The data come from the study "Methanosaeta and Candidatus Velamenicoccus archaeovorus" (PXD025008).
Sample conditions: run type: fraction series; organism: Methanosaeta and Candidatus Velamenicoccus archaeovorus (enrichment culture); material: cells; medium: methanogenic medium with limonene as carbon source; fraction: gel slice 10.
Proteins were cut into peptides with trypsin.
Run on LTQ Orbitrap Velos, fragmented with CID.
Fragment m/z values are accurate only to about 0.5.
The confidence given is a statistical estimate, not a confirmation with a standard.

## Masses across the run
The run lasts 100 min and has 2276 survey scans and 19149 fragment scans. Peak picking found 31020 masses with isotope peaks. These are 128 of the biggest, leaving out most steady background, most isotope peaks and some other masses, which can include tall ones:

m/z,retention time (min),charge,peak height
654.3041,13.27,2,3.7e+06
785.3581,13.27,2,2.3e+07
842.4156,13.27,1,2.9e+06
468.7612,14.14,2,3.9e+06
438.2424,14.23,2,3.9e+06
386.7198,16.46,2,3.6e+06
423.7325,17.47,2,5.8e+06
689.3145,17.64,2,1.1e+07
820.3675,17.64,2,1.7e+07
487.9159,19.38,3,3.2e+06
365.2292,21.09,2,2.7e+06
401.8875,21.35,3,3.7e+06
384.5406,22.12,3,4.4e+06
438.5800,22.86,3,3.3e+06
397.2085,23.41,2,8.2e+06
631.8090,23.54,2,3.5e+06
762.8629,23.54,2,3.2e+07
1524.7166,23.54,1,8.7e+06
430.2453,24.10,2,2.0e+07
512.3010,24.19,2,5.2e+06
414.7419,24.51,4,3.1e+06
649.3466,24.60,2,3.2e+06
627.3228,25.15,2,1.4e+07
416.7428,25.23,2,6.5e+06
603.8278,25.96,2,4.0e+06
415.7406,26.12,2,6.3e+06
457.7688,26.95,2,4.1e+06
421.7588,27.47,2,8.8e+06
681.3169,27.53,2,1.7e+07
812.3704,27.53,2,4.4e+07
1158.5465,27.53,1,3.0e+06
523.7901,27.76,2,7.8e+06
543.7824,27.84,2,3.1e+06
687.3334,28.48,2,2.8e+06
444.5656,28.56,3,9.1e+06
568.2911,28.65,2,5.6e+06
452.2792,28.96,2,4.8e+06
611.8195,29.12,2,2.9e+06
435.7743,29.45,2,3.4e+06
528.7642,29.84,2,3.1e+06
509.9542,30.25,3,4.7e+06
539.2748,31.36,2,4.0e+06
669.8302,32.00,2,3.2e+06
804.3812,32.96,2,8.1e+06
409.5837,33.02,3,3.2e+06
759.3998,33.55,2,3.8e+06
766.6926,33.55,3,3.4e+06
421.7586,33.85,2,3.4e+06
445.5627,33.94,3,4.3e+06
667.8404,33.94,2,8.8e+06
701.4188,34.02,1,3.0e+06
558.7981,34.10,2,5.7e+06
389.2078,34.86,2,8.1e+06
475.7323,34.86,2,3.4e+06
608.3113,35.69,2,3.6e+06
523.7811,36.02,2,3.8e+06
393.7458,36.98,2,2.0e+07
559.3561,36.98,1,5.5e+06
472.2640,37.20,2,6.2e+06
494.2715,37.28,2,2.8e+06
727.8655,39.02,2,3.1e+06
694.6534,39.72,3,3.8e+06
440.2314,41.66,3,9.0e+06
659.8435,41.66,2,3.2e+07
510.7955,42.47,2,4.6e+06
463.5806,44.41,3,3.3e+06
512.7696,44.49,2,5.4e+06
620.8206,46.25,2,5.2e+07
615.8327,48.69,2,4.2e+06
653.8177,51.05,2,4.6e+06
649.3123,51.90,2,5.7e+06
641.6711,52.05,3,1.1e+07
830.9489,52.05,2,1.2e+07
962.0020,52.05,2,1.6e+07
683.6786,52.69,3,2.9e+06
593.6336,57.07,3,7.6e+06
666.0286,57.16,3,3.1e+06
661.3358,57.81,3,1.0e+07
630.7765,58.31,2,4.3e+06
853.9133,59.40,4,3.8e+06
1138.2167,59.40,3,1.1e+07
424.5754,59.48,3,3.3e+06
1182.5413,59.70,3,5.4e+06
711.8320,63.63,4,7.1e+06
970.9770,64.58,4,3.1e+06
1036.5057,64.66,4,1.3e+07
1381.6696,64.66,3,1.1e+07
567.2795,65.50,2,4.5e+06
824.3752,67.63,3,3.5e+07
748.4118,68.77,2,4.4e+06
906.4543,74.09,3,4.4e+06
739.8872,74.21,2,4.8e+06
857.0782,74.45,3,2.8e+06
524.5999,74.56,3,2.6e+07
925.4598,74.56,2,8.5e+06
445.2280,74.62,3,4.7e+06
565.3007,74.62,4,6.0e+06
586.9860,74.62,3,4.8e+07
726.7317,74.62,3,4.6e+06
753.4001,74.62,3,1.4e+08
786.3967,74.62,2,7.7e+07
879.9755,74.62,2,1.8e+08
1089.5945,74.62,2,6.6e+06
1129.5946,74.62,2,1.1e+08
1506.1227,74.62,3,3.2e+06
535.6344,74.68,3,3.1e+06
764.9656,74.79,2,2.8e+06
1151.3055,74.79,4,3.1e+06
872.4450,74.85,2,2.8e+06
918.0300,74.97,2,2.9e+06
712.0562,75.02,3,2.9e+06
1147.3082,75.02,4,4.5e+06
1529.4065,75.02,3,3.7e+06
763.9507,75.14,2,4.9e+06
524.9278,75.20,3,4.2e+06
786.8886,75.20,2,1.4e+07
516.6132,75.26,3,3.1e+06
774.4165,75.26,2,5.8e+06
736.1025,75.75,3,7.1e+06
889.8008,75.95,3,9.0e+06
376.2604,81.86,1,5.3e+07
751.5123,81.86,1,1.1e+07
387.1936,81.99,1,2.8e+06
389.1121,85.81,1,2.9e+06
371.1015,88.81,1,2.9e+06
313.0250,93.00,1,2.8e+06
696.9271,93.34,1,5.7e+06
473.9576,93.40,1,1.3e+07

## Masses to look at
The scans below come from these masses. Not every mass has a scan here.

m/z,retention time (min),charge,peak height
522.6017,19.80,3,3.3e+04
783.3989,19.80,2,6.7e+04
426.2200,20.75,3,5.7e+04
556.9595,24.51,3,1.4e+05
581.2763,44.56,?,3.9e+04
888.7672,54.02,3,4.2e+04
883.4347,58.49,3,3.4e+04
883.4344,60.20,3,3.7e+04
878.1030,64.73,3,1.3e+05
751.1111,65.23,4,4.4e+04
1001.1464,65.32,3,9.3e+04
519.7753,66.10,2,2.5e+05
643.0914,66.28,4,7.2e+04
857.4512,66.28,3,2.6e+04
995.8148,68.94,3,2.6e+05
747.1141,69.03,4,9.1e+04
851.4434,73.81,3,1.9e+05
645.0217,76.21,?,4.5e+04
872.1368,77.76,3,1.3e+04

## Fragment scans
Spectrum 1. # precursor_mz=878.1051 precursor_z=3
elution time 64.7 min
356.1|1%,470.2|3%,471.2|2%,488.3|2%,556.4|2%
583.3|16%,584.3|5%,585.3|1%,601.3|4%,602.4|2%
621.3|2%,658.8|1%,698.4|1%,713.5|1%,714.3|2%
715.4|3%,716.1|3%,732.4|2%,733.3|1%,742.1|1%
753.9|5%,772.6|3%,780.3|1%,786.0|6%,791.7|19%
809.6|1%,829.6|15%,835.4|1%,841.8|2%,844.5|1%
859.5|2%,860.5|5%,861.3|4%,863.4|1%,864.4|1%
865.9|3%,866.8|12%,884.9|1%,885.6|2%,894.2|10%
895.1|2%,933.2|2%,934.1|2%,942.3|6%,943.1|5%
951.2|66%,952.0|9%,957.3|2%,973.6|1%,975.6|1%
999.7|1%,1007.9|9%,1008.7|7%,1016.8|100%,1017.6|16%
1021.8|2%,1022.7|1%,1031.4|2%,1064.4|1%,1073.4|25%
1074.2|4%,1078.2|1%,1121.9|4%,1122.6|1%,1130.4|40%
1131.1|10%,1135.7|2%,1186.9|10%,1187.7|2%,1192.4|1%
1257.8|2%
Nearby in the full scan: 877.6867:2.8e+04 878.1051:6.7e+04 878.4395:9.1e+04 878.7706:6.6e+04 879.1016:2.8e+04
Proposed peptides: {"EMINLMNENNLTELEIEKEGLR": "99%"}
Explained peaks: 772.6: y13 2+, 829.6: y14 2+, 894.2: y15 2+, 951.2: y16 2+, 1016.8: y17 2+, 1073.4: y18 2+, 1130.4: y19 2+, 753.9: y19 3+, 1186.9: y20 2+, 791.7: y20 3+, 601.3: b5, 732.4: b6, 470.2: b4-H2O, 583.3: b5-H2O

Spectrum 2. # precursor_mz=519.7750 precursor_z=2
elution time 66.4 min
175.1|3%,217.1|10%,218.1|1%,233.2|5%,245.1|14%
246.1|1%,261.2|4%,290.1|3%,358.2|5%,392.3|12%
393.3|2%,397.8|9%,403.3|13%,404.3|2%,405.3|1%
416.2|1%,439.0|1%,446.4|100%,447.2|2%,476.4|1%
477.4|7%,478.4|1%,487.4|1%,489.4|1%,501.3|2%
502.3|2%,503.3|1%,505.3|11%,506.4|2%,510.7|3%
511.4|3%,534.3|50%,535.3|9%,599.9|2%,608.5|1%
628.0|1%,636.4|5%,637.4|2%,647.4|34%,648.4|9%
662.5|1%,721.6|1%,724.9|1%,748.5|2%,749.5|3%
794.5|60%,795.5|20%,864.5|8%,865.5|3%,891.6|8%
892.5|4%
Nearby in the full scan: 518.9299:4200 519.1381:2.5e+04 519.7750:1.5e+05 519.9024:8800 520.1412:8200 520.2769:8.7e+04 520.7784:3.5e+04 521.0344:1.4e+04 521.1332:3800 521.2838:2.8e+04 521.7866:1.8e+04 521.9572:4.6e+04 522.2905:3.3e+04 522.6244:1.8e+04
Proposed peptides: {"FPFLMIDR": "99%"}
Explained peaks: 175.1: y1, 290.1: y2, 403.3: y3, 534.3: y4, 647.4: y5, 794.5: y6, 397.8: y6 2+, 891.6: y7, 446.4: y7 2+, 245.1: b2, 392.3: b3, 505.3: b4, 636.4: b5, 749.5: b6, 864.5: b7, 217.1: a2, 477.4: a4, 393.3: b3 13C, 404.3: y3 13C, 506.4: b4 13C, 535.3: y4 13C, 637.4: b5 13C, 648.4: y5 13C, 795.5: y6 13C, 865.5: b7 13C, 892.5: y7 13C

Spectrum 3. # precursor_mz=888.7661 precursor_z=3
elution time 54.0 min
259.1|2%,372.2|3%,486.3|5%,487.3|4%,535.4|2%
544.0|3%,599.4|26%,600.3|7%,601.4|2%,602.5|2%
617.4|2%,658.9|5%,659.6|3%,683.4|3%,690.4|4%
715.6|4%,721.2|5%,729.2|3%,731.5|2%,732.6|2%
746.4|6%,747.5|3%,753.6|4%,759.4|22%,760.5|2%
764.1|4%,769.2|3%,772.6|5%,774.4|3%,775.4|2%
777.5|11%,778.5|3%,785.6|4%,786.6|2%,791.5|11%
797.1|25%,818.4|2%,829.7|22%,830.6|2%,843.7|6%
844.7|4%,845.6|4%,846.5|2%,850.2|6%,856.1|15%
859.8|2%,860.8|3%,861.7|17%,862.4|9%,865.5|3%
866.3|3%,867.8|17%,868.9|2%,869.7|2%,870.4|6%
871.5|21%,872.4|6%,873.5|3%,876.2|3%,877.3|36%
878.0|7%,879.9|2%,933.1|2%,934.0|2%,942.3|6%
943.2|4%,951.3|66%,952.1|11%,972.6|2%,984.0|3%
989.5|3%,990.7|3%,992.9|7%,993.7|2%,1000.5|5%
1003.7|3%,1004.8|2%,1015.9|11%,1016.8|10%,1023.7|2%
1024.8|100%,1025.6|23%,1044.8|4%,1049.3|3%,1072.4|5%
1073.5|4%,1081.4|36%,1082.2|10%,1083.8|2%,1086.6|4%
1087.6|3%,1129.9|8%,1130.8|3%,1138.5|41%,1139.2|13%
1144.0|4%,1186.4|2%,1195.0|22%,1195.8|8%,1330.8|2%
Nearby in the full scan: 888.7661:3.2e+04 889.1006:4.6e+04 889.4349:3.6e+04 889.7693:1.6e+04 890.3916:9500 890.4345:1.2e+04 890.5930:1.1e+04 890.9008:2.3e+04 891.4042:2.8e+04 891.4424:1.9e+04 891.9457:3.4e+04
Against scan 1, this peptide measures about 31.98 Da heavier. Shared peaks include that scan's y13 2+, y14 2+ and y16 2+.
Proposed peptides: {"EM[Oxidation]INLM[Oxidation]NENNLTELEIEKEGLR": "99%"}
Explained peaks: 731.5: y6, 1086.6: y9, 658.9: y11 2+, 772.6: y13 2+, 829.7: y14 2+, 951.3: y16 2+, 1024.8: y17 2+, 1081.4: y18 2+, 1138.5: y19 2+, 759.4: y19 3+, 1195.0: y20 2+, 797.1: y20 3+, 617.4: b5, 372.2: b3-H2O, 599.4: b5-H2O, 1015.9: y17-H2O 2+ or y17-NH3 2+, 1087.6: y9 13C

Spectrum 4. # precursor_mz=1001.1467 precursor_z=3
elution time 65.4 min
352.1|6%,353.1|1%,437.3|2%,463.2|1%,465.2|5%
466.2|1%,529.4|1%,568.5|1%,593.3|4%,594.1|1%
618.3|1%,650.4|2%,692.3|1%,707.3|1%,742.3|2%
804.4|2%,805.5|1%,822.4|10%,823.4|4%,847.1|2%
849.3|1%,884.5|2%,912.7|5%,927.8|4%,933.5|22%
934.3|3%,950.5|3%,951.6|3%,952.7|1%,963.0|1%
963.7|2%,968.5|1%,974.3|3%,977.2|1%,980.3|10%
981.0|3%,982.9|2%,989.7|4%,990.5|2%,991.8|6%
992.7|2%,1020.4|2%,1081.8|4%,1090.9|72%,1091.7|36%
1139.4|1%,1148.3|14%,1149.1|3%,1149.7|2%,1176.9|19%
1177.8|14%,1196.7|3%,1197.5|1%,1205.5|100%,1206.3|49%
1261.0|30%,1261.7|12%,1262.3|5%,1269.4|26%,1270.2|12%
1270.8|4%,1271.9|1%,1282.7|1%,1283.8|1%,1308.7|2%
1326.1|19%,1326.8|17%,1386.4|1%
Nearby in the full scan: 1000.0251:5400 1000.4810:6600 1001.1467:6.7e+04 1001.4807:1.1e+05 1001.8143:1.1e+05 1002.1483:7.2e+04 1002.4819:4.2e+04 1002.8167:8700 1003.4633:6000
Proposed peptides: {"GFM[Oxidation]IQGGDPTGTGAGGVSIFGKPFEDEVSK": "99%"}
Explained peaks: 950.5: y8, 912.7: y18 2+, 991.8: y20 2+, 1090.9: y22 2+, 1148.3: y23 2+, 1176.9: y24 2+, 1205.5: y25 2+, 1269.4: y26 2+, 352.1: b3, 465.2: b4, 593.3: b5, 822.4: b8, 1270.8: b26 2+, 1261.7: b26-H2O 2+, 933.5: y8-NH3 or y28 3+, 1326.1: y27 2+ or b27-H2O 2+, 353.1: b3 13C, 466.2: b4 13C, 594.1: b5 13C, 823.4: b8 13C

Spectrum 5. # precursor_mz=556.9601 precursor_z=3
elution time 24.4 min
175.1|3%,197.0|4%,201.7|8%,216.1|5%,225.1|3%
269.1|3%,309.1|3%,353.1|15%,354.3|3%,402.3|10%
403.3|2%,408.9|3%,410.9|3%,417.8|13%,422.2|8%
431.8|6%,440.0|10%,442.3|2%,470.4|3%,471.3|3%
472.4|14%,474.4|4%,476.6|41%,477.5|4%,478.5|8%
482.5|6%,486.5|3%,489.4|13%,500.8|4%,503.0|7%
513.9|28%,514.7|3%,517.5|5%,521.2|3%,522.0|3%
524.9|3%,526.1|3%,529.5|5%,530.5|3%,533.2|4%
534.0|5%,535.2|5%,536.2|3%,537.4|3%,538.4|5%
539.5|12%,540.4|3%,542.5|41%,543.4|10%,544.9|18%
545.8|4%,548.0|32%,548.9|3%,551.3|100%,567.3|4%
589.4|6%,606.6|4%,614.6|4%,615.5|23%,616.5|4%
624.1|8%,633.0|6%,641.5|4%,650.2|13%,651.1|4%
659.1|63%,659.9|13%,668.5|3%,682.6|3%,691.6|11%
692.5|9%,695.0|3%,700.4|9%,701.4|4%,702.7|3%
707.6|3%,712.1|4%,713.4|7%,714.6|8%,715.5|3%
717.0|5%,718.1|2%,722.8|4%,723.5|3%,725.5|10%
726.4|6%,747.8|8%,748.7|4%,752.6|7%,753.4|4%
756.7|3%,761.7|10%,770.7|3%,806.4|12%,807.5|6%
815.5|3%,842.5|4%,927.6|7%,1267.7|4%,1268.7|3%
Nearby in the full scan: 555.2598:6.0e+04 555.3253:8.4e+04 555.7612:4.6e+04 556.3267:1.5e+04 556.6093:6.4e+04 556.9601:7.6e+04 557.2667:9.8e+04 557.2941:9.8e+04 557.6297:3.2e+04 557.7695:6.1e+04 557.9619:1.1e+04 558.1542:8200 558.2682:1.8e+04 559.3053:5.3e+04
Proposed peptides: {"[Gln->pyro-Glu]-QIQSKPGLSTEDARR": "99%"}
Explained peaks: 175.1: y1, 402.3: y3, 201.7: y3 2+, 417.8: y7 2+, 615.5: y11 2+, 659.1: y12 2+, 722.8: y13 2+, 225.1: b2, 353.1: b3, 1267.7: b12, 542.5: y10-H2O 2+, 440.0: b4 or y12 3+, 476.6: y13-H2O 3+ or y13-NH3 3+, 650.2: y12-H2O 2+ or y12-NH3 2+, 354.3: b3 13C, 403.3: y3 13C, 1268.7: b12 13C

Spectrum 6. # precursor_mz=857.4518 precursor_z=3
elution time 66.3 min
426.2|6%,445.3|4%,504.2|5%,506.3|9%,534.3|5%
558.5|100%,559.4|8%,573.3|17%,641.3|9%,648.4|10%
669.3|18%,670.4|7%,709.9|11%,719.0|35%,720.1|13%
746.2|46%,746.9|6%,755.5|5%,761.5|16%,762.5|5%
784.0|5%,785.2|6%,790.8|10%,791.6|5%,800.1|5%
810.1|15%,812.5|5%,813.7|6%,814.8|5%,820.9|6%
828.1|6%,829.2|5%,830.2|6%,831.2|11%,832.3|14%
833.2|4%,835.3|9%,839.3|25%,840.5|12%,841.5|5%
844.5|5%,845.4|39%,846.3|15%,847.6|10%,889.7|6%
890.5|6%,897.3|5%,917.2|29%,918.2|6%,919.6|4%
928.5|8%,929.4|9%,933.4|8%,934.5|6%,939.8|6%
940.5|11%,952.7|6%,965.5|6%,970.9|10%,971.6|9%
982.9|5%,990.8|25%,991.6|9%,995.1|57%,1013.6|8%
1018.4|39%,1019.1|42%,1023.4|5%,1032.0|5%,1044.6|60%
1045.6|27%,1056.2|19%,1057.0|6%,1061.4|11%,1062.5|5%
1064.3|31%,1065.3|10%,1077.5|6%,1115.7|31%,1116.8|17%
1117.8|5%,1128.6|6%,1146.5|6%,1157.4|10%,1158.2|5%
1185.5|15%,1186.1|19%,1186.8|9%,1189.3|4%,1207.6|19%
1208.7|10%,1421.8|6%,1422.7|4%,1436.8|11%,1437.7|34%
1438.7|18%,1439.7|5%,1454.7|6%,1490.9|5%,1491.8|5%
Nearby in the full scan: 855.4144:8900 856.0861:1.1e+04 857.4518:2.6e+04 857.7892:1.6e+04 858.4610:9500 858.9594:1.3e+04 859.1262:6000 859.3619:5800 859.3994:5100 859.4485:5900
Proposed peptides: {"QAGGEFFLTKPYDPEKLNFVLR selected as M+1": "90%"}
Explained peaks: 534.3: y4, 648.4: y5, 761.5: y6, 889.7: y7, 1115.7: y9, 558.5: y9 2+, 1490.9: y12, 746.2: y12 2+, 810.1: y13 2+, 917.2: y15 2+, 990.8: y16 2+, 1064.3: y17 2+, 709.9: y17 3+, 1128.6: y18 2+, 1157.4: y19 2+, 1185.5: y20 2+, 790.8: y20 3+, 1454.7: b13, 933.4: b9-H2O, 1436.8: b13-H2O, 719.0: b13-H2O 2+, 1018.4: y8 or b18 2+, 762.5: y6 13C, 1116.8: y9 13C

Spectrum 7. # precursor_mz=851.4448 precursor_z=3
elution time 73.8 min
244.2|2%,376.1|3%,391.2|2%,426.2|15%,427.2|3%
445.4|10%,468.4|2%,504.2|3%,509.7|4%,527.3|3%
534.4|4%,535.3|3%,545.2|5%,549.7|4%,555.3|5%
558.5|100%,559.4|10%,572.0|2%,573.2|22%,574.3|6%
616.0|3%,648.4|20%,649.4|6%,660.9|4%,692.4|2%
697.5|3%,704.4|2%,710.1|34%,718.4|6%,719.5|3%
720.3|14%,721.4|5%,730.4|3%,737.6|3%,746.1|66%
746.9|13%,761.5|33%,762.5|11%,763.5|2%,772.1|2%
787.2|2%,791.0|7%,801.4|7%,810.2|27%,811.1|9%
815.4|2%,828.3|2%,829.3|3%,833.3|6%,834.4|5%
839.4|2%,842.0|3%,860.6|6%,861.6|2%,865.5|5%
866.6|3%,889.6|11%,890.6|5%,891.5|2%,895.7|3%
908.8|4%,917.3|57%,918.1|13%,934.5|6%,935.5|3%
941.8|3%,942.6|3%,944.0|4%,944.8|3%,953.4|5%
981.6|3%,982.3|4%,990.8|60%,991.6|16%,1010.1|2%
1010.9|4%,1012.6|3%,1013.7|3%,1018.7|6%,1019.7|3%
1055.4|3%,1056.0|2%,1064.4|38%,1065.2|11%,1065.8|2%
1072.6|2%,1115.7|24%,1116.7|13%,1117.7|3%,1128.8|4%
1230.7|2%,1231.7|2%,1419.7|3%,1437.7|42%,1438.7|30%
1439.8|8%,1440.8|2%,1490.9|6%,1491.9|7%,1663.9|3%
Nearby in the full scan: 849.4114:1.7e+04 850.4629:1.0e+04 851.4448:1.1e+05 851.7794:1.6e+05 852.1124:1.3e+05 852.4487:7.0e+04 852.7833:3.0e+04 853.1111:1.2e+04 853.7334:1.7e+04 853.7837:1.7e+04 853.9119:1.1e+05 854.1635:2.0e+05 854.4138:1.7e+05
Proposed peptides: {"[Gln->pyro-Glu]-QAGGEFFLTKPYDPEKLNFVLR": "99%"}
Explained peaks: 534.4: y4, 648.4: y5, 761.5: y6, 889.6: y7, 445.4: y7 2+, 1018.7: y8, 1115.7: y9, 558.5: y9 2+, 1230.7: y10, 697.5: y11 2+, 1490.9: y12, 746.1: y12 2+, 810.2: y13 2+, 860.6: y14 2+, 917.3: y15 2+, 990.8: y16 2+, 1064.4: y17 2+, 710.1: y17 3+, 1128.8: y18 2+, 426.2: b5, 573.2: b6, 720.3: b7, 833.3: b8, 934.5: b9, 1437.7: b13, 1663.9: b15, 1010.1: b18 2+, 555.3: b6-H2O, 815.4: b8-H2O, 1419.7: b13-H2O, 427.2: b5 13C, 574.3: b6 13C, 649.4: y5 13C, 721.4: b7 13C, 762.5: y6 13C, 890.6: y7 13C, 935.5: b9 13C, 1019.7: y8 13C, 1116.7: y9 13C, 1231.7: y10 13C, 1438.7: b13 13C, 1491.9: y12 13C

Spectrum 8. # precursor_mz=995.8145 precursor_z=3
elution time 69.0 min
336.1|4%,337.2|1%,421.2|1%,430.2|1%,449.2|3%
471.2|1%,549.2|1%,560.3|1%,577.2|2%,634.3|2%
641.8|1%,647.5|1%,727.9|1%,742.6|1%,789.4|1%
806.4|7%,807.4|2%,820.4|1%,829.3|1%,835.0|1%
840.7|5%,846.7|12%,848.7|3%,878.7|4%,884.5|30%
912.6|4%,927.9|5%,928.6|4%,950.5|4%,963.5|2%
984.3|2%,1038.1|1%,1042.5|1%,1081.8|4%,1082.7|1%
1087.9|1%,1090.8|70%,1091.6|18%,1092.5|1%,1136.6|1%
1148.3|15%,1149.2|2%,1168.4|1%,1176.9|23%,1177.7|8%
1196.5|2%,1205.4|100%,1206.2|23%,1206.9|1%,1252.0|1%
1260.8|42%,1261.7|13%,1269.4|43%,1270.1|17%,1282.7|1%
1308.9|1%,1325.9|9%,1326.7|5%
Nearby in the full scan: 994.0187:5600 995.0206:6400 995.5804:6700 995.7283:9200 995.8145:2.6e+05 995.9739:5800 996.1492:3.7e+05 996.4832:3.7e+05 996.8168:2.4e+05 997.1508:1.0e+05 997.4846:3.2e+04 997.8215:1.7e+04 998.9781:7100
Compared with scan 4, the neutral mass is about 16.00 Da lighter. Recurring here: scan 4's y8, y18 2+, y22 2+, y23 2+, y24 2+ and y26 2+. Shifted by that mass: that scan's b3 to 336.1, b4 to 449.2, b8 to 806.4.
Proposed peptides: {"GFMIQGGDPTGTGAGGVSIFGKPFEDEVSK": "90%"}
Explained peaks: 950.5: y8, 848.7: y16 2+, 912.6: y18 2+, 1090.8: y22 2+, 1148.3: y23 2+, 1176.9: y24 2+, 1269.4: y26 2+, 846.7: y26 3+, 1325.9: y27 2+, 927.9: y28 3+, 336.1: b3, 449.2: b4, 806.4: b8, 1081.8: y22-H2O 2+, 1205.4: y25 2+ or b25 2+, 807.4: b8 13C

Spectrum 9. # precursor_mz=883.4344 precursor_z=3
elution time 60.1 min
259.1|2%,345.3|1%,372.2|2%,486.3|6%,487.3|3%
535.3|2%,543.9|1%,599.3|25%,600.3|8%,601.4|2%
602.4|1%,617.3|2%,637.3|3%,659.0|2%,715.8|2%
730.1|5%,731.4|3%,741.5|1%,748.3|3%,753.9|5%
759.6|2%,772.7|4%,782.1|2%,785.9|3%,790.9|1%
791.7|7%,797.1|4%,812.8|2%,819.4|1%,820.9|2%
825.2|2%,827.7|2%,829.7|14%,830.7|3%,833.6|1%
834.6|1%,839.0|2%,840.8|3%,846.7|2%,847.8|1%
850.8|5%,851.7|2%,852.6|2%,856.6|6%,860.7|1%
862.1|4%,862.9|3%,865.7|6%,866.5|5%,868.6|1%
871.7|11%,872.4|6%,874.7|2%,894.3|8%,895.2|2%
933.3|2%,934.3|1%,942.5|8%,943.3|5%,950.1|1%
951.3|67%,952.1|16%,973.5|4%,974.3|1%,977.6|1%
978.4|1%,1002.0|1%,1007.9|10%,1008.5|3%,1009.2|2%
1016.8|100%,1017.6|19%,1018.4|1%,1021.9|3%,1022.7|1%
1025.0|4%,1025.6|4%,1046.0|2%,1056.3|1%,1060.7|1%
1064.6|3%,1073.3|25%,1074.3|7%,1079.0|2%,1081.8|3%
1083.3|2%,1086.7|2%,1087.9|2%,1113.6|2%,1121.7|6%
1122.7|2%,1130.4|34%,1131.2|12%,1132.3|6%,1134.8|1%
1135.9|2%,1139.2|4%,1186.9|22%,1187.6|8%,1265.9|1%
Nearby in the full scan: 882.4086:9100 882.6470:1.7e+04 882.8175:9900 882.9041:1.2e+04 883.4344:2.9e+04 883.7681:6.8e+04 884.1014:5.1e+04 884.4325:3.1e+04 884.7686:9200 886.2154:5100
Relative to scan 3, this peptide measures about 16.00 Da lighter. Shared peaks include scan 3's y11 2+ and y16 2+. Moved by the same mass, divided by the ion's charge: that scan's y17 2+ to 1016.8, y18 2+ to 1073.3, y19 2+ to 1130.4, y20 2+ to 1186.9.
Proposed peptides: {"EM[Oxidation]INLMNENNLTELEIEKEGLR": "99%"}
Explained peaks: 659.0: y11 2+, 951.3: y16 2+, 1016.8: y17 2+, 1073.3: y18 2+, 1130.4: y19 2+, 1186.9: y20 2+, 748.3: b6, 259.1: b2-H2O, 486.3: b4-H2O, 599.3: b5-H2O, 829.7: y14 2+ or b14-H2O 2+, 1007.9: y17-H2O 2+ or y17-NH3 2+

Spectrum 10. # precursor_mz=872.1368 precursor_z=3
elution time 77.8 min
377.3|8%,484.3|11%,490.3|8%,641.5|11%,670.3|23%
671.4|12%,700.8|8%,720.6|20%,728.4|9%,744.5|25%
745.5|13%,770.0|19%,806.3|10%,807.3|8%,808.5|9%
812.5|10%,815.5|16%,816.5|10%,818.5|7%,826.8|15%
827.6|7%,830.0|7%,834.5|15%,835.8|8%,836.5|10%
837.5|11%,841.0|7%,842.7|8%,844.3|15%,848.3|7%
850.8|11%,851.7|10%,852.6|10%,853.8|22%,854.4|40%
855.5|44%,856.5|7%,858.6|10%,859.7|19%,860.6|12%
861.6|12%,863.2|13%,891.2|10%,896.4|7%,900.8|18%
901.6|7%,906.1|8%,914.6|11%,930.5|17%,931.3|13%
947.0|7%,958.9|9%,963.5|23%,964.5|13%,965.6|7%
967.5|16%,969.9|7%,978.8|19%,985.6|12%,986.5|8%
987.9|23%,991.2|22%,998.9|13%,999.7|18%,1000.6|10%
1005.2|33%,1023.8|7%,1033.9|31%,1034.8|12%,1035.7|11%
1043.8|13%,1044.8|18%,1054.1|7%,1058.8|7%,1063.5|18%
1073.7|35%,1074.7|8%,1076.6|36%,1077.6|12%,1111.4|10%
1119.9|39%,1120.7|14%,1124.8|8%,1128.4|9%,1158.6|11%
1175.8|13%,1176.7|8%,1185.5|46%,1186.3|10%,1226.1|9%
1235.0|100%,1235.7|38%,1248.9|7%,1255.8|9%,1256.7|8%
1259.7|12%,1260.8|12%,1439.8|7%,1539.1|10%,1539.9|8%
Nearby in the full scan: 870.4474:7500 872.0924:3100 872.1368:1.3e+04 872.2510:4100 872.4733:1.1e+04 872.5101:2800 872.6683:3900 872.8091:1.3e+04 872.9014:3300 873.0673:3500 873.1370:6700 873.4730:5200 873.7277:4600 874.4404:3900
Proposed peptides: {"GEIDLLSSVAAQAALVIENTELMVK": "99%"}
Explained peaks: 377.3: y3, 490.3: y4, 834.5: y7, 963.5: y8, 1076.6: y9, 1175.8: y10, 900.8: y17 2+, 987.9: y19 2+, 641.5: b6, 728.4: b7, 914.6: b9, 985.6: b10, 1255.8: b13, 1439.8: b15, 1539.1: b16, 770.0: b16 2+, 826.8: b17 2+, 891.2: b18 2+, 998.9: b20 2+, 1063.5: b21 2+, 1119.9: b22 2+, 1185.5: b23 2+, 1235.0: b24 2+, 967.5: b10-H2O, 1054.1: b21-H2O 2+, 720.6: y6 or b15 2+, 815.5: b8 or y15 2+, 1158.6: y22 2+ or y10-NH3, 964.5: y8 13C, 986.5: b10 13C, 1077.6: y9 13C, 1176.7: y10 13C, 1256.7: b13 13C

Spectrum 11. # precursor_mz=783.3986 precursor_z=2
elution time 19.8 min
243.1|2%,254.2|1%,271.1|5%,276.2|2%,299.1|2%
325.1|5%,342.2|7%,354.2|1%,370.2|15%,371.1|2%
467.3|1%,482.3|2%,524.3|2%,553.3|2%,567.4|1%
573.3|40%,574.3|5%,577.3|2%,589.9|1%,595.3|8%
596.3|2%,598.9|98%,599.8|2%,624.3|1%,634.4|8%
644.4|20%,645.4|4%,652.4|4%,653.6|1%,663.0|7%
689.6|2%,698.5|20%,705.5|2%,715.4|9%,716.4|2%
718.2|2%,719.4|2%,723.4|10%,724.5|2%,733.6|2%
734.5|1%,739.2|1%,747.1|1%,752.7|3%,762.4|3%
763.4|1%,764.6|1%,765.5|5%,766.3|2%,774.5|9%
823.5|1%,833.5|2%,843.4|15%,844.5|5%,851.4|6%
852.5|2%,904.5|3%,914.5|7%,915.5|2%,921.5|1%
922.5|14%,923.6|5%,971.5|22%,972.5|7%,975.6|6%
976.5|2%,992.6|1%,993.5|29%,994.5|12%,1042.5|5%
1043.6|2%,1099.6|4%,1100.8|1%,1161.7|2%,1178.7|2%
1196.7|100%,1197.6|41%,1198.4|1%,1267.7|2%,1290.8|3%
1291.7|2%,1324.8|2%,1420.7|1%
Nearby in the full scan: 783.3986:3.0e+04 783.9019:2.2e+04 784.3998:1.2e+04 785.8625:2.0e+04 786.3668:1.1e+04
Proposed peptides: {"VAAGAPGAGAGAAAPAEEK": "99%"}
Explained peaks: 573.3: y5, 644.4: y6, 715.4: y7, 843.4: y9, 914.5: y10, 971.5: y11, 1042.5: y12, 1099.6: y13, 1196.7: y14, 598.9: y14 2+, 663.0: y16 2+, 698.5: y17 2+, 370.2: b5, 524.3: b7, 595.3: b8, 652.4: b9, 723.4: b10, 851.4: b12, 922.5: b13, 993.5: b14, 1290.8: b17, 705.5: b10-H2O, 762.4: b11-H2O, 904.5: b13-H2O, 975.6: b14-H2O, 271.1: a4, 342.2: a5, 634.4: y15 2+ or b9-H2O, 774.5: precursor-H2O 2+, 371.1: b5 13C, 574.3: y5 13C, 596.3: b8 13C, 645.4: y6 13C, 653.6: b9 13C, 716.4: y7 13C, 724.5: b10 13C, 763.4: b11-H2O 13C, 844.5: y9 13C, 852.5: b12 13C, 915.5: y10 13C, 923.6: b13 13C, 972.5: y11 13C, 994.5: b14 13C, 1043.6: y12 13C, 1100.8: y13 13C, 1197.6: y14 13C, 1291.7: b17 13C

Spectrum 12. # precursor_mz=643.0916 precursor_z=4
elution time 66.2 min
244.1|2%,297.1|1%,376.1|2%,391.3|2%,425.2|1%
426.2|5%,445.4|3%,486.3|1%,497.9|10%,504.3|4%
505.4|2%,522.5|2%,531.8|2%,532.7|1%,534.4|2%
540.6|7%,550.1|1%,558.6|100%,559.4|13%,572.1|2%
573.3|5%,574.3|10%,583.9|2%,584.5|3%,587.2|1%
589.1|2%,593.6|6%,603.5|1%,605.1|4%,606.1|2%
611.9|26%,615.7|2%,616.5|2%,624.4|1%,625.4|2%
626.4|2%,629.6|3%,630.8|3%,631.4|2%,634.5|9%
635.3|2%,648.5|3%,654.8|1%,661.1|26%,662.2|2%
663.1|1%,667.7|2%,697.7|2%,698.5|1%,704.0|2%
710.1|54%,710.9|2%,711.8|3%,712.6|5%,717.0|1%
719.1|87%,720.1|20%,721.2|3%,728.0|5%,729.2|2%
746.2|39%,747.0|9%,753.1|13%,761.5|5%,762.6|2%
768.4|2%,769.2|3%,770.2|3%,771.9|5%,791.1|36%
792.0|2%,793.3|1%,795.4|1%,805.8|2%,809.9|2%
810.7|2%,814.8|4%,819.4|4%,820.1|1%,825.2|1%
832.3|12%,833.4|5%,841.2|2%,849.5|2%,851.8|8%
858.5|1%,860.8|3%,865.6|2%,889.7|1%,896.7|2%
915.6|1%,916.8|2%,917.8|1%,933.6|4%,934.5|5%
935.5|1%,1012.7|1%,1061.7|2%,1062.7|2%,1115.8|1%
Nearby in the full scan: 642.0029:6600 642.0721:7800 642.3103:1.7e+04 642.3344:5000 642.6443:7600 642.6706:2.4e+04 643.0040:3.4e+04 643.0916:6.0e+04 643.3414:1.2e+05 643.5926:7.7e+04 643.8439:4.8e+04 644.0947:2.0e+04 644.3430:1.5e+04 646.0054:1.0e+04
Against scan 7, the neutral mass is about 17.02 Da heavier. The peaks in common include scan 7's y5, y6, y9 2+, y12 2+ and y17 3+.
Proposed peptides: {"QAGGEFFLTKPYDPEKLNFVLR": "99%"}
Explained peaks: 648.5: y5, 761.5: y6, 558.6: y9 2+, 746.2: y12 2+, 497.9: y12 3+, 574.3: y14 3+, 611.9: y15 3+, 661.1: y16 3+, 710.1: y17 3+, 753.1: y18 3+, 791.1: y20 3+, 728.0: b13 2+, 573.3: b6-NH3, 934.5: b9-NH3, 719.1: b13-H2O 2+, 851.8: y14-H2O 2+ or y14-NH3 2+, 762.6: y6 13C, 935.5: b9-NH3 13C

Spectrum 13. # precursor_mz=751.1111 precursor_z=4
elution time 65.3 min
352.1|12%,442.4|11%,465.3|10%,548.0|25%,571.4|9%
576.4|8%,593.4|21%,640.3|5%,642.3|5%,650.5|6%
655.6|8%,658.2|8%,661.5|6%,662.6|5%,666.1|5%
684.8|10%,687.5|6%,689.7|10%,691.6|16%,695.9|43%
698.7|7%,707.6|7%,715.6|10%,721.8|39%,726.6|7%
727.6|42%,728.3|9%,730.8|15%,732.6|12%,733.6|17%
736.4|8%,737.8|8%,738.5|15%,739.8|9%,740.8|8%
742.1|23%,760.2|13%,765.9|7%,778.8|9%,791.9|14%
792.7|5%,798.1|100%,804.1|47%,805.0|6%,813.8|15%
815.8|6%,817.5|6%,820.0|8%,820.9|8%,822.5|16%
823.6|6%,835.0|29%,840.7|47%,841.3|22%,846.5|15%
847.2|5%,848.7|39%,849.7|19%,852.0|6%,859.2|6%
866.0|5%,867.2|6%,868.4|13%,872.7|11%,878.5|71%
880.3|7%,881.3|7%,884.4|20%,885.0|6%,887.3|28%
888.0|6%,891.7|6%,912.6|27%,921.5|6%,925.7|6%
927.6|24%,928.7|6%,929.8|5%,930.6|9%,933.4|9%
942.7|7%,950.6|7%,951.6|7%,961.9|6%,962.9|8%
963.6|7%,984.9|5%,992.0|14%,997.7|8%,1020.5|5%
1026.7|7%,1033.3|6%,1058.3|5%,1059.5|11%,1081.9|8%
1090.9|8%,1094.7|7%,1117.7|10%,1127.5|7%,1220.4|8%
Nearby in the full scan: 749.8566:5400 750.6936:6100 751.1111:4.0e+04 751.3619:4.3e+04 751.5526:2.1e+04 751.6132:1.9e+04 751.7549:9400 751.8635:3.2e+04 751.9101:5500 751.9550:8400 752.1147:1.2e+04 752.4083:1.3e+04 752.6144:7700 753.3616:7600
Same neutral mass as scan 4, at another charge and at about the same time. Recurring here: that scan's b3, b4, b5, b8, y8 and y18 2+.
Proposed peptides: {"GFM[Oxidation]IQGGDPTGTGAGGVSIFGKPFEDEVSK": "99%"}
Explained peaks: 950.6: y8, 742.1: y13 2+, 820.0: y15 2+, 848.7: y16 2+, 912.6: y18 2+, 727.6: y22 3+, 846.5: y26 3+, 352.1: b3, 465.3: b4, 593.4: b5, 650.5: b6, 822.5: b8, 1020.5: b10, 804.1: b18 2+, 1026.7: b22 2+, 1059.5: b11-H2O, 884.4: y27 3+ or y17 2+, 933.4: y8-NH3 or y28 3+, 823.6: b8 13C

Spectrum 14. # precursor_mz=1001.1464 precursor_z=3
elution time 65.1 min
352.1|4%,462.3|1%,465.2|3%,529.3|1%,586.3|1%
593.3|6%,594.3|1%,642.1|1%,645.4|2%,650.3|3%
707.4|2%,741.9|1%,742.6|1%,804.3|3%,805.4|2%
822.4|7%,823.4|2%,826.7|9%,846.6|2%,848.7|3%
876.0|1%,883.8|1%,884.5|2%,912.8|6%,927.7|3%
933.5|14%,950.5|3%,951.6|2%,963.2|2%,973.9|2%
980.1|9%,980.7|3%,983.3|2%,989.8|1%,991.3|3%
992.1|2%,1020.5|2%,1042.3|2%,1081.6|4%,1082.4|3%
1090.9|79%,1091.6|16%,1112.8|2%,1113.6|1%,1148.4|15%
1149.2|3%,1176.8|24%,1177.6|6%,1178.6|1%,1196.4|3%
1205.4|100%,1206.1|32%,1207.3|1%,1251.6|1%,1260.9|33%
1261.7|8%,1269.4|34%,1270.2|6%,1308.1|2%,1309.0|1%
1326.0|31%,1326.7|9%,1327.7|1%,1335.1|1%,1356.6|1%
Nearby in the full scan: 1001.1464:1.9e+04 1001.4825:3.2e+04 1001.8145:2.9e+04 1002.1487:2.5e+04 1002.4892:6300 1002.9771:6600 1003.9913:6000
Same precursor as scan 4 and at about the same time. The peaks in common include that scan's b4, b5, b8, y8, y22 2+, y24 2+, y25 2+ and y26 2+.
Proposed peptides: {"GFM[Oxidation]IQGGDPTGTGAGGVSIFGKPFEDEVSK": "99%"}
Explained peaks: 950.5: y8, 848.7: y16 2+, 1042.3: y21 2+, 1090.9: y22 2+, 1176.8: y24 2+, 1205.4: y25 2+, 1269.4: y26 2+, 1326.0: y27 2+, 352.1: b3, 465.2: b4, 593.3: b5, 650.3: b6, 822.4: b8, 1081.6: y22-H2O 2+, 933.5: y8-NH3 or y28 3+, 1148.4: y23 2+ or b24 2+, 594.3: b5 13C, 823.4: b8 13C, 951.6: y8 13C

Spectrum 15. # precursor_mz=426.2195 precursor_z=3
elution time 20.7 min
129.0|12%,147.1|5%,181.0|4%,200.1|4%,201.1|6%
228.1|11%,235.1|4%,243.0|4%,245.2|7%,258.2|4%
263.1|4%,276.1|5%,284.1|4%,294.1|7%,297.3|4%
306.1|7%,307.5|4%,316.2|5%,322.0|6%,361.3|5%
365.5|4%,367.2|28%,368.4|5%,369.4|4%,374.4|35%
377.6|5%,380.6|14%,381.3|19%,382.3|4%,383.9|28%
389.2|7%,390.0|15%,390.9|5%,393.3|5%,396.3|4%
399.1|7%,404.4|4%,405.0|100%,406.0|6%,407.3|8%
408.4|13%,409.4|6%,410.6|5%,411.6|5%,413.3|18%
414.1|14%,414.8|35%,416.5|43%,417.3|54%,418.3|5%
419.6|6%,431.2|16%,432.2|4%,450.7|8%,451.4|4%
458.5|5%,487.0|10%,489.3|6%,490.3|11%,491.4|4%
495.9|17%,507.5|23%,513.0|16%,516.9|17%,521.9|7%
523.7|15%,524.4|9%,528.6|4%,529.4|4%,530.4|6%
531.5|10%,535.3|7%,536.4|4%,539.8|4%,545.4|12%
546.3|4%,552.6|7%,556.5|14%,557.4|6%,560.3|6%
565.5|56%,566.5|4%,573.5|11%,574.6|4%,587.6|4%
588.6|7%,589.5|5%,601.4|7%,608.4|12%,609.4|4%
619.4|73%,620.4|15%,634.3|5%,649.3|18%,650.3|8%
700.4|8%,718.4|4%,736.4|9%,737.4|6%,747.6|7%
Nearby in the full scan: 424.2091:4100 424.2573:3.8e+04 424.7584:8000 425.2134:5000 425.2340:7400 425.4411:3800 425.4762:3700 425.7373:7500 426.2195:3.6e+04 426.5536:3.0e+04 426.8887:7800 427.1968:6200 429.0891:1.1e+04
Proposed peptides: {"M[Oxidation]PADVKETLEK": "99%"}
Explained peaks: 147.1: y1, 276.1: y2, 389.2: y3, 490.3: y4, 619.4: y5, 374.4: y6 2+, 516.9: y9 2+, 565.5: y10 2+, 316.2: b3, 431.2: b4, 530.4: b5, 129.0: y1-H2O, 414.8: y7-H2O 2+, 432.2: b4 13C, 491.4: y4 13C, 620.4: y5 13C

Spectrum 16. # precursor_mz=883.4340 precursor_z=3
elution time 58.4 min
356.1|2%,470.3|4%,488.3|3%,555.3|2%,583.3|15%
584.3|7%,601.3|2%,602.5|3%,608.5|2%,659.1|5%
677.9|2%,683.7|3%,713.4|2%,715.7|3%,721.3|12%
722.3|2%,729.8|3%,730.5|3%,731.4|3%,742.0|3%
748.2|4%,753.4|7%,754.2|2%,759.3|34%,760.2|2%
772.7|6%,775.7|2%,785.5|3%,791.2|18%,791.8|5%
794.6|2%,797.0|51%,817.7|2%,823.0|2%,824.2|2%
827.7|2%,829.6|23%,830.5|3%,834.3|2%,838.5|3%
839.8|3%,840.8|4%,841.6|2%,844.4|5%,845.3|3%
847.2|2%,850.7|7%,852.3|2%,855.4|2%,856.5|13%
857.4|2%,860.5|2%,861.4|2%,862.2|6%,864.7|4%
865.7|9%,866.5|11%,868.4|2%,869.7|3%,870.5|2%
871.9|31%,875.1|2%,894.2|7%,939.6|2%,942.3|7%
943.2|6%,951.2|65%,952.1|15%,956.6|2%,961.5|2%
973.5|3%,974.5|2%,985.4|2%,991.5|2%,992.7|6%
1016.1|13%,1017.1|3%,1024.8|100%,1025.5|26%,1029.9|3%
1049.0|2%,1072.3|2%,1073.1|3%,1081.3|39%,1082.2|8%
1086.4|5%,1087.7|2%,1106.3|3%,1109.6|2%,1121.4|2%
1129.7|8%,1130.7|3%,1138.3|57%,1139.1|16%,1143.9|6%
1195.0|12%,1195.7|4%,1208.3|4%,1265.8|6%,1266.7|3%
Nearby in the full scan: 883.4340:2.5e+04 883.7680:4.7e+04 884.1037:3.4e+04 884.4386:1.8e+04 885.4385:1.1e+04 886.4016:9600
Against scan 3, the neutral mass is about 16.00 Da lighter. The peaks in common include scan 3's y16 2+, y17 2+, y18 2+, y19 2+, y19 3+, y20 2+ and y20 3+. Shifted by that mass: scan 3's b5 to 601.3.
Proposed peptides: {"EMINLM[Oxidation]NENNLTELEIEKEGLR": "99%"}
Explained peaks: 602.5: y5, 973.5: y8, 951.2: y16 2+, 1024.8: y17 2+, 1081.3: y18 2+, 721.3: y18 3+, 1138.3: y19 2+, 759.3: y19 3+, 1195.0: y20 2+, 797.0: y20 3+, 488.3: b4, 601.3: b5, 748.2: b6, 862.2: b7, 583.3: b5-H2O, 829.6: y14 2+ or b14-H2O 2+, 974.5: y8 13C

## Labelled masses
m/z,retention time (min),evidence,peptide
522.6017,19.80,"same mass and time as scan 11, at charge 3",VAAGAPGAGAGAAAPAEEK
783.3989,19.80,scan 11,VAAGAPGAGAGAAAPAEEK
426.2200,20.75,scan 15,M[Oxidation]PADVKETLEK
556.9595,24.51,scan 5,[Gln->pyro-Glu]-QIQSKPGLSTEDARR
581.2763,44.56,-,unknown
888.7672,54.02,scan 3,EM[Oxidation]INLM[Oxidation]NENNLTELEIEKEGLR
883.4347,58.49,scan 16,EMINLM[Oxidation]NENNLTELEIEKEGLR
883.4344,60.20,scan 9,EM[Oxidation]INLMNENNLTELEIEKEGLR
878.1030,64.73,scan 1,EMINLMNENNLTELEIEKEGLR
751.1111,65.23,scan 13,GFM[Oxidation]IQGGDPTGTGAGGVSIFGKPFEDEVSK
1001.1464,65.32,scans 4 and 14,GFM[Oxidation]IQGGDPTGTGAGGVSIFGKPFEDEVSK
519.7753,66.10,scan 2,FPFLMIDR
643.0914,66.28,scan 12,QAGGEFFLTKPYDPEKLNFVLR
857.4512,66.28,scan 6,QAGGEFFLTKPYDPEKLNFVLR selected as M+1
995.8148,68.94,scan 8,GFMIQGGDPTGTGAGGVSIFGKPFEDEVSK
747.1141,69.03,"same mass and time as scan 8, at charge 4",GFMIQGGDPTGTGAGGVSIFGKPFEDEVSK
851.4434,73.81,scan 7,[Gln->pyro-Glu]-QAGGEFFLTKPYDPEKLNFVLR
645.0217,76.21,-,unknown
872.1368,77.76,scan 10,GEIDLLSSVAAQAALVIENTELMVK